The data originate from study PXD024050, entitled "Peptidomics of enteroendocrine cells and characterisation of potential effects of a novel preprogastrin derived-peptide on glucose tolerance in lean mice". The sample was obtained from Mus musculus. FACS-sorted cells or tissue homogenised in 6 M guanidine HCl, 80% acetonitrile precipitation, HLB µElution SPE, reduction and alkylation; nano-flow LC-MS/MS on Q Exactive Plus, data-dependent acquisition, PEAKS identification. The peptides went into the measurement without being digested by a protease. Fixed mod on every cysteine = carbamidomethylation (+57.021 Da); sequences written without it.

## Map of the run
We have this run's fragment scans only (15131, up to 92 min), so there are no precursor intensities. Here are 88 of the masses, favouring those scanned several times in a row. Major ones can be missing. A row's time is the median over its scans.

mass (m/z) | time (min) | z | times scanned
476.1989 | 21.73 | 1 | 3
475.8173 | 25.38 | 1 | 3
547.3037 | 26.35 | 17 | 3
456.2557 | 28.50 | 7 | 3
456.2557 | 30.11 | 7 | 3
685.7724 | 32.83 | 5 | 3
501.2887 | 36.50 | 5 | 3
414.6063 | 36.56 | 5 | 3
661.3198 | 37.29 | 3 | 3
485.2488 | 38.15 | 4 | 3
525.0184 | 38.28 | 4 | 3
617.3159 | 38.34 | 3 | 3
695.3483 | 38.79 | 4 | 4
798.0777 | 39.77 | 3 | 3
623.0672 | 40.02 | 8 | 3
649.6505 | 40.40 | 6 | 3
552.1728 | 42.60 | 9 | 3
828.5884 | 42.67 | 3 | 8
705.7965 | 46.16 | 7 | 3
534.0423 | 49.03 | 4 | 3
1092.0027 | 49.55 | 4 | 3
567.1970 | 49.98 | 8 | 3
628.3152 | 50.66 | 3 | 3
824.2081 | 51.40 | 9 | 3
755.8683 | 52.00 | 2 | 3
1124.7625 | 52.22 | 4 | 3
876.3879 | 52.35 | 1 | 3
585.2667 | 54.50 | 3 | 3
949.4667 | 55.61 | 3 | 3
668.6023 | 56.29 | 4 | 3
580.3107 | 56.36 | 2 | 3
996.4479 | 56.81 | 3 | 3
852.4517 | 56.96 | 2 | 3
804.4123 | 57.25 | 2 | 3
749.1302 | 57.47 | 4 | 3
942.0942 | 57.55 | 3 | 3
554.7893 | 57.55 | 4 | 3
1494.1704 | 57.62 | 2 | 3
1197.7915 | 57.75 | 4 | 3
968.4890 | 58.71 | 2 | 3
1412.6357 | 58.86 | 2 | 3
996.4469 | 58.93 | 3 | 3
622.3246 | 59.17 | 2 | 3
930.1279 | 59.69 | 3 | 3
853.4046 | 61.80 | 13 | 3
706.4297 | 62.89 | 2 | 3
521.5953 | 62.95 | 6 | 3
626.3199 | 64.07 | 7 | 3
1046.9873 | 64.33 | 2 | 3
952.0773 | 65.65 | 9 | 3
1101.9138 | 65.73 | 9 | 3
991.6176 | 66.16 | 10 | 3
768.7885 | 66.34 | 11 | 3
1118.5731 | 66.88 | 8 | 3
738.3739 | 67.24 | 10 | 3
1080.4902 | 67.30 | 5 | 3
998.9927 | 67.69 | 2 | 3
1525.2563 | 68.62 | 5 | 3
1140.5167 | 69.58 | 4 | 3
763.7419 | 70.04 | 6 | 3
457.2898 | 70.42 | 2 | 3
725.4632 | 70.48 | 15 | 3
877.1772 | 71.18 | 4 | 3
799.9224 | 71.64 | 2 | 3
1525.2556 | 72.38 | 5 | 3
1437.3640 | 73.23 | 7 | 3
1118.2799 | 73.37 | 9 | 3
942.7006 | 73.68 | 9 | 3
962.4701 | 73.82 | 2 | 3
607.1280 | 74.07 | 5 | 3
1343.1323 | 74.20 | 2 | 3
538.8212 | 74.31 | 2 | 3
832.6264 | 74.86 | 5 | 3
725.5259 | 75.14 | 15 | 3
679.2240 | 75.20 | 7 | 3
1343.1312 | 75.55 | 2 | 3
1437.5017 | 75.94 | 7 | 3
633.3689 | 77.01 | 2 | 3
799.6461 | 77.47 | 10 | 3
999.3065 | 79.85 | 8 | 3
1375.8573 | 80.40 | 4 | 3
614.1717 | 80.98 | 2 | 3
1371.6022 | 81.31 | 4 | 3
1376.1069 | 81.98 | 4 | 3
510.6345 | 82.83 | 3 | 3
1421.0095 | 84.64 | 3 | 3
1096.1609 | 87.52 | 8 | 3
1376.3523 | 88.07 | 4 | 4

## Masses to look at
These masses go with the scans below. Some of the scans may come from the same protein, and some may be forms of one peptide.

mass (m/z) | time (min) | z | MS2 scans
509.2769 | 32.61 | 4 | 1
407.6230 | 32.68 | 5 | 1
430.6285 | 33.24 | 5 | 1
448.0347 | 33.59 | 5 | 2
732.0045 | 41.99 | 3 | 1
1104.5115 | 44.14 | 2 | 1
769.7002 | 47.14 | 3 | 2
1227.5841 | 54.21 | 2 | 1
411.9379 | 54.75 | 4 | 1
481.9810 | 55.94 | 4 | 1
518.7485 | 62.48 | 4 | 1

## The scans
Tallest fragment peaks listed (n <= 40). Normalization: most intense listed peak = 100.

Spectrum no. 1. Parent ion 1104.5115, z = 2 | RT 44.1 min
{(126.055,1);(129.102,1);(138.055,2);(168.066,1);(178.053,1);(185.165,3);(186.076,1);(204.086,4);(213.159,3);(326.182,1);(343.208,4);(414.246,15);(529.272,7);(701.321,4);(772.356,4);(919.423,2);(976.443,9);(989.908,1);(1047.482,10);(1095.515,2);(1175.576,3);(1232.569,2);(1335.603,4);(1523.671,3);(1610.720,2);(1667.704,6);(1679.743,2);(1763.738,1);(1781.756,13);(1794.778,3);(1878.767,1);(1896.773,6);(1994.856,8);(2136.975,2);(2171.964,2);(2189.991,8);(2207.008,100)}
Fragment assignments:
y4 414.246
y18 1781.756
y11 1047.482
y10 976.443
y5 529.272
y19 1896.773
y17 1667.704
y13 1335.603
y7 701.321
y8 772.356
y3 343.208
y15 1523.671
b2 213.159
y12 1175.576
a2 185.165
b18 1794.778
b12 1232.569
y9 919.423
prec-H2O²⁺ 1095.515
b17 1679.743
y16 1610.720
y3-NH3 326.182
y20-NH3²⁺ 989.908
y18-H2O 1763.738
y19-H2O 1878.767
First choice: LVVDNGSGMCKAGFAGDDAPRA (confident)
Source protein: Actin, cytoplasmic 1 (Actb, P60710)

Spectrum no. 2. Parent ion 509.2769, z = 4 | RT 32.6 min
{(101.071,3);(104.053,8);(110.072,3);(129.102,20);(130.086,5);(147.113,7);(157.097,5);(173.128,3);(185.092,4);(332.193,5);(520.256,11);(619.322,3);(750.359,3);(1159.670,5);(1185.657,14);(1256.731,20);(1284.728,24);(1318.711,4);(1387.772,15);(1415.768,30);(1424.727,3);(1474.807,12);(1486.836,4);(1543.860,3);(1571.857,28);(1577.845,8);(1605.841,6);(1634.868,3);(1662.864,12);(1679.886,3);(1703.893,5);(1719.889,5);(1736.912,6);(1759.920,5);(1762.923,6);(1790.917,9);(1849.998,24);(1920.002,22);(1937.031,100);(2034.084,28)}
Fragment assignments:
y18 1937.031
b13 1415.768
prec 2034.084
b15 1571.857
b12 1284.728
y17 1849.998
y18-NH3 1920.002
a12 1256.731
y1-H2O 129.102
a13 1387.772
b11 1185.657
y5 520.256
M immonium 104.053
y1 147.113
y16 1736.912
y1-NH3 130.086
a2 157.097
y16-NH3 1719.889
b17 1759.920
y3 332.193
b2 185.092
y6 619.322
a15 1543.860
H immonium 110.072
y7 750.359
y13 1424.727
Q immonium 101.071
First choice: PSIVGRPRHQGVMVGMGQK (confident)
Source protein: Actin, cytoplasmic 1 (Actb, P60710) (or a close relative)

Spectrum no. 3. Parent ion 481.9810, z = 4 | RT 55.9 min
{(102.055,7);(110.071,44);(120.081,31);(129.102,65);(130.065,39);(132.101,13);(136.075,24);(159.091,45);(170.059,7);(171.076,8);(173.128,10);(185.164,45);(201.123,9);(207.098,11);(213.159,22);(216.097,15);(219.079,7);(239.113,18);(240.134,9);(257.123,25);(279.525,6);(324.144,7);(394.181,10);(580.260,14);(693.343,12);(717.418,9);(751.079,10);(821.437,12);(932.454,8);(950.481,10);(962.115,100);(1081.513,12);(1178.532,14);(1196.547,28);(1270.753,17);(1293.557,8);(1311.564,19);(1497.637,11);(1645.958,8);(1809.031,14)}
Fragment assignments:
W immonium 159.091
a2 185.164
H immonium 110.071
y9 1196.547
y2 257.123
b2 213.159
y10 1311.564
y2-H2O 239.113
int(TN) 216.097
y4 580.260
y9-H2O 1178.532
y8 1081.513
y6 821.437
y5 693.343
y11 1497.637
int(VT-CO) 173.128
y3 394.181
y7 950.481
int(VT) 201.123
y10-H2O 1293.557
int(WH) 324.144
y1-H2O 102.055
First choice: IVTNWDDMEKIWHHT (confident)
Source protein: Actin, cytoplasmic 1 (Actb, P60710) (or a close relative)

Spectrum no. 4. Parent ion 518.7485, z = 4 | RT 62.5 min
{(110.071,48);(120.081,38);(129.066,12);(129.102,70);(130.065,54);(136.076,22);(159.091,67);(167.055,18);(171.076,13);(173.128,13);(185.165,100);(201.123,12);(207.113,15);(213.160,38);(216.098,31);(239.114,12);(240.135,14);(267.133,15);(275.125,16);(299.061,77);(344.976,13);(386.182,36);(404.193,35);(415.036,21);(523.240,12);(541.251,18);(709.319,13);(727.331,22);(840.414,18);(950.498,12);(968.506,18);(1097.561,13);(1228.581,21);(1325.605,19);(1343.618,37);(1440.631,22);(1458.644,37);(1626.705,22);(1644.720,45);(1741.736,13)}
Against scan 3, the neutral mass is about 147.07 Da heavier. Shared peaks include that scan's b2. Shifted by that mass: scan 3's y2 to 404.193 (y3 here), y3 to 541.251 (y4 here), y4 to 727.331 (y5 here), y5 to 840.414 (y6 here), y6 to 968.506 (y7 here).
Fragment assignments:
a2 185.165
W immonium 159.091
H immonium 110.071
y12 1644.720
F immonium 120.081
b2 213.160
y11 1458.644
y10 1343.618
y3-H2O 386.182
y3 404.193
int(TN) 216.098
y12-H2O 1626.705
y5 727.331
y11-H2O 1440.631
y9 1228.581
y10-H2O 1325.605
y7 968.506
y4 541.251
y6 840.414
int(HH) 275.125
y2 267.133
y8 1097.561
y5-H2O 709.319
y13-NH3 1741.736
int(VT-CO) 173.128
y7-H2O 950.498
int(VT) 201.123
int(HT) 239.114
y4-H2O 523.240
First choice: IVTNWDDMEKIWHHTF (confident)
Source protein: Actin, cytoplasmic 1 (Actb, P60710) (or a close relative)

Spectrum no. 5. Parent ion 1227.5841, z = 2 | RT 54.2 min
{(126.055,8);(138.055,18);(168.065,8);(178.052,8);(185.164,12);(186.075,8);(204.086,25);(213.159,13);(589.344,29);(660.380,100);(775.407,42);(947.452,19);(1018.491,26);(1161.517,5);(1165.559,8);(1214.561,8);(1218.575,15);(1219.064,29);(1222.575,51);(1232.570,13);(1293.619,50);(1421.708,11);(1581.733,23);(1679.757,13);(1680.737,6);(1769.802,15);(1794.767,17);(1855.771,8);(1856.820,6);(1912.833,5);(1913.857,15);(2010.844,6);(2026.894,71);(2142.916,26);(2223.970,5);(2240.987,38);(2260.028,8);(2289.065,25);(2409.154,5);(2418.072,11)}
Compared with scan 1, the neutral mass is about 246.15 Da heavier. The peaks in common include that scan's b2, b12, b17 and b18. Moved by the same mass: that scan's y3 to 589.344 (y5 here), y4 to 660.380 (y6 here), y5 to 775.407 (y7 here), y7 to 947.452 (y9 here), y8 to 1018.491 (y10 here).
Fragment assignments:
y6 660.380
y12 1222.575
y13 1293.619
y7 775.407
y5 589.344
prec-NH3²⁺ 1219.064
y10 1018.491
y21 2142.916
b23 2289.065
y15 1581.733
y9 947.452
b18 1794.767
y19 1913.857
prec-H2O²⁺ 1218.575
y17 1769.802
b2 213.159
b12 1232.570
b17 1679.757
a2 185.164
y14 1421.708
y11 1165.559
b12-H2O 1214.561
y18 1856.820
y22-H2O 2223.970
First choice: LVVDNGSGMCKAGFAGDDAPRAVF (confident)
Source protein: Actin, cytoplasmic 1 (Actb, P60710)

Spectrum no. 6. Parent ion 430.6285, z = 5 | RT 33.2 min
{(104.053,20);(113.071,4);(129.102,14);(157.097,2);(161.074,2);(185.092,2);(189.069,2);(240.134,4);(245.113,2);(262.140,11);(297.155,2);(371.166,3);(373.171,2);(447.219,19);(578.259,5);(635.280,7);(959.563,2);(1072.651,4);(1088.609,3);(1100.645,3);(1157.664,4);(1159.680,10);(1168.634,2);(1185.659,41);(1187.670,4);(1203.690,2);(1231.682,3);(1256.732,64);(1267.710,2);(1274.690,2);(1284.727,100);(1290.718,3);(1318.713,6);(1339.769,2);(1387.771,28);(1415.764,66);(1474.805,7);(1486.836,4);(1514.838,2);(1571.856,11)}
Relative to scan 2, the neutral mass is about 115.03 Da heavier. The peaks in common include scan 2's b2, b11, b12, b13 and b15. Moved by the same mass: scan 2's y1 to 262.140 (y2 here), y3 to 447.219 (y4 here), y5 to 635.280 (y6 here).
Fragment assignments:
b12 1284.727
b13 1415.764
a12 1256.732
b11 1185.659
a13 1387.771
M immonium 104.053
y4 447.219
y2 262.140
b15 1571.856
y6 635.280
y5 578.259
a14 1486.836
a11 1157.664
b14 1514.838
b11-NH3 1168.634
b2 185.092
b12-NH3 1267.710
int(GM-CO) 161.074
a2 157.097
int(GM) 189.069
y3-NH3 373.171
y2-NH3 245.113
First choice: PSIVGRPRHQGVMVGMGQKD (fairly confident)
Source protein: Actin, cytoplasmic 1 (Actb, P60710) (or a close relative)

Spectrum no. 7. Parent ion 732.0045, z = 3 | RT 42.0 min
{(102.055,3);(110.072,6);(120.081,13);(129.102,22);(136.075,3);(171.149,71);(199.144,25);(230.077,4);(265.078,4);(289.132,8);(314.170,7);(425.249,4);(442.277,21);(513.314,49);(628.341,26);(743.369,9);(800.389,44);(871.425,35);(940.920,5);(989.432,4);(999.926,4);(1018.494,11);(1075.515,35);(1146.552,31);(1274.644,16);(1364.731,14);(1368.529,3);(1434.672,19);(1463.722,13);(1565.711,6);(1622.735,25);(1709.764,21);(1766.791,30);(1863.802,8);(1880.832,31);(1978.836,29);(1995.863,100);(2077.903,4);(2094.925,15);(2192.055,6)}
Fragment assignments:
y20 1995.863
a2 171.149
y5 513.314
y8 800.389
y9 871.425
y11 1075.515
y12 1146.552
y19 1880.832
y18 1766.791
y20-NH3 1978.836
y6 628.341
b2 199.144
y16 1622.735
y17 1709.764
y4 442.277
y14 1434.672
y13 1274.644
y21 2094.925
F immonium 120.081
y10 1018.494
y7 743.369
int(CK) 289.132
y19-NH3 1863.802
b3 314.170
y15 1565.711
y19²⁺ 940.920
y21-NH3 2077.903
y4-NH3 425.249
int(DN) 230.077
y20-H2O²⁺ 989.432
First choice: VVDNGSGMCKAGFAGDDAPRAV (confident)
Source protein: Actin, cytoplasmic 1 (Actb, P60710)

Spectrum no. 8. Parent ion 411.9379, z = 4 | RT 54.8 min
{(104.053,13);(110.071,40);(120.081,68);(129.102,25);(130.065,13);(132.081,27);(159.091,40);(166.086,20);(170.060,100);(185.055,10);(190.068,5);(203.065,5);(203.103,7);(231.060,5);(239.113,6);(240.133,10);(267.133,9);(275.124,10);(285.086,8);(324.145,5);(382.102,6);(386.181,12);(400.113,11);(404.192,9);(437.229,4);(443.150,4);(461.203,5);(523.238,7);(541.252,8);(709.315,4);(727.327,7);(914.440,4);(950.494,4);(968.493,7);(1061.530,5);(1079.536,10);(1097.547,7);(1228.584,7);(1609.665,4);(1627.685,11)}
Compared with scan 4, this peptide measures about 427.24 Da lighter. Recurring here: that scan's y2, y3, y4, y5, y7, y8 and y9.
Fragment assignments:
F immonium 120.081
W immonium 159.091
H immonium 110.071
y1 166.086
M immonium 104.053
y3-H2O 386.181
y8-H2O 1079.536
int(HH) 275.124
y3 404.192
y2 267.133
y4 541.252
y5 727.327
y8 1097.547
y4-H2O 523.238
y9 1228.584
y7 968.493
int(HT) 239.113
int(DD-CO) 203.065
int(DD) 231.060
int(WH) 324.145
int(WHH) 461.203
y5-H2O 709.315
y7-H2O 950.494
int(IWH) 437.229
First choice: WDDMEKIWHHTF (confident)
Source protein: Actin, cytoplasmic 1 (Actb, P60710) (or a close relative)

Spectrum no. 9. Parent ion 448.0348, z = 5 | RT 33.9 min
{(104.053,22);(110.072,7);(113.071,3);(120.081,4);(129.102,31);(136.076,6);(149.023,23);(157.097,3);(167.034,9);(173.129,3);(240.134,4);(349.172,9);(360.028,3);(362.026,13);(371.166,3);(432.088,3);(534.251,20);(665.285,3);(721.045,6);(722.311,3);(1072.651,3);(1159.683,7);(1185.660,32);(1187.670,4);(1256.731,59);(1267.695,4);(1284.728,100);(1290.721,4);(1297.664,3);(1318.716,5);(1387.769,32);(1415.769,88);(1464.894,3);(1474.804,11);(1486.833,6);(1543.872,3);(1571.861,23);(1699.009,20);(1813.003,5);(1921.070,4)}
Relative to scan 6, this peptide measures about 87.03 Da heavier. Recurring here: scan 6's b11, b12, b13 and b15. Shifted by that mass: scan 6's y2 to 349.172 (y3 here), y4 to 534.251 (y5 here), y6 to 722.311 (y7 here).
Fragment assignments:
b12 1284.728
b13 1415.769
a12 1256.731
a13 1387.769
b11 1185.660
b15 1571.861
M immonium 104.053
y5 534.251
y3 349.172
H immonium 110.072
b12-NH3 1267.695
y7 722.311
a15 1543.872
a2 157.097
First choice: PSIVGRPRHQGVMVGMGQKDS (fairly confident)
Source protein: Actin, cytoplasmic 1 (Actb, P60710) (or a close relative)

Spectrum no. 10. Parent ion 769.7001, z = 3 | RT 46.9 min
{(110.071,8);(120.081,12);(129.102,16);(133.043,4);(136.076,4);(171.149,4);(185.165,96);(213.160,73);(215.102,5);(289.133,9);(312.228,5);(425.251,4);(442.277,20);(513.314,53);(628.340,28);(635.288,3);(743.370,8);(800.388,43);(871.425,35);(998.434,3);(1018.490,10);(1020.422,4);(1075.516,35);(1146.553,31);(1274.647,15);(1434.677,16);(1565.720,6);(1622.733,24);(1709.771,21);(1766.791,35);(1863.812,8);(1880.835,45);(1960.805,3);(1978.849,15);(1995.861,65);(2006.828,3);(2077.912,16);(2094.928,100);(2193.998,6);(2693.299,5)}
Compared with scan 1, this peptide measures about 99.07 Da heavier. Recurring here: scan 1's b2. Moved by the same mass: that scan's y3 to 442.277 (y4 here), y4 to 513.314 (y5 here), y5 to 628.340 (y6 here), y7 to 800.388 (y8 here), y8 to 871.425 (y9 here).
Fragment assignments:
y21 2094.928
a2 185.165
b2 213.160
y20 1995.861
y5 513.314
y19 1880.835
y8 800.388
y18 1766.791
y11 1075.516
y9 871.425
y12 1146.553
y6 628.340
y16 1622.733
y17 1709.771
y4 442.277
y14 1434.677
y21-NH3 2077.912
y20-NH3 1978.849
y13 1274.647
F immonium 120.081
y10 1018.490
int(CK) 289.133
y19-NH3 1863.812
y7 743.370
y15 1565.720
y22 2193.998
int(VD) 215.102
b3 312.228
y4-NH3 425.251
C(cam) immonium 133.043
y20²⁺ 998.434
First choice: LVVDNGSGMCKAGFAGDDAPRAV (confident)
Source protein: Actin, cytoplasmic 1 (Actb, P60710)

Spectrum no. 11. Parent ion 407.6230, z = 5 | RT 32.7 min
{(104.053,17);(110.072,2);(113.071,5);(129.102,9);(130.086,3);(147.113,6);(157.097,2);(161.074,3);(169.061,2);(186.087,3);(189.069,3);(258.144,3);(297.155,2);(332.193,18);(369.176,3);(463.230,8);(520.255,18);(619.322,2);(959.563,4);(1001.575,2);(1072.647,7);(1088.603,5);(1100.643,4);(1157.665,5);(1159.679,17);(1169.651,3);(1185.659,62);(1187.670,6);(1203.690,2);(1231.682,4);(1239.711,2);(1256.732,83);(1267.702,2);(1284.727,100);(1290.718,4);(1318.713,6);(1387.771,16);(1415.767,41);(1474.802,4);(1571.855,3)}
Same neutral mass as scan 2, at another charge and at about the same time. Recurring here: that scan's b11, b12, b13, b15, y1, y3, y5 and y6.
Fragment assignments:
b12 1284.727
a12 1256.732
b11 1185.659
b13 1415.767
y5 520.255
y3 332.193
M immonium 104.053
a13 1387.771
y1-H2O 129.102
y4 463.230
y1 147.113
a11 1157.665
b15 1571.855
int(GM-CO) 161.074
y2-NH3 258.144
int(GM) 189.069
y1-NH3 130.086
int(QG) 186.087
a2 157.097
b12-NH3 1267.702
y6 619.322
H immonium 110.072
First choice: PSIVGRPRHQGVMVGMGQK (fairly confident)
Source protein: Actin, cytoplasmic 1 (Actb, P60710) (or a close relative)

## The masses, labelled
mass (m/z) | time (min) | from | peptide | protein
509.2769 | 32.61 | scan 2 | PSIVGRPRHQGVMVGMGQK | Actb (or a close relative)
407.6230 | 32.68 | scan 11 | PSIVGRPRHQGVMVGMGQK | Actb (or a close relative)
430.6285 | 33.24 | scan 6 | PSIVGRPRHQGVMVGMGQKD | Actb (or a close relative)
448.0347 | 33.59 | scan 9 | PSIVGRPRHQGVMVGMGQKDS | Actb (or a close relative)
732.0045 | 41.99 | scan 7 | VVDNGSGMCKAGFAGDDAPRAV | Actb
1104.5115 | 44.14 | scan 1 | LVVDNGSGMCKAGFAGDDAPRA | Actb
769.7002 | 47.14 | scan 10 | LVVDNGSGMCKAGFAGDDAPRAV | Actb
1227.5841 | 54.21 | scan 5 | LVVDNGSGMCKAGFAGDDAPRAVF | Actb
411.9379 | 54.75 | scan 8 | WDDMEKIWHHTF | Actb (or a close relative)
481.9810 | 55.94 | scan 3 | IVTNWDDMEKIWHHT | Actb (or a close relative)
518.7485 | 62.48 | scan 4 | IVTNWDDMEKIWHHTF | Actb (or a close relative)

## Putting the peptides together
- Scans 1, 2, 3, 4, 5, 6, 7, 8, 9, 10 and 11: 10 peptides of Actin, cytoplasmic 1 (Actb, P60710). These scans cover residues 8-52 and 75-90 of its 375 residues. 6 of the peptides could also come from a close relative.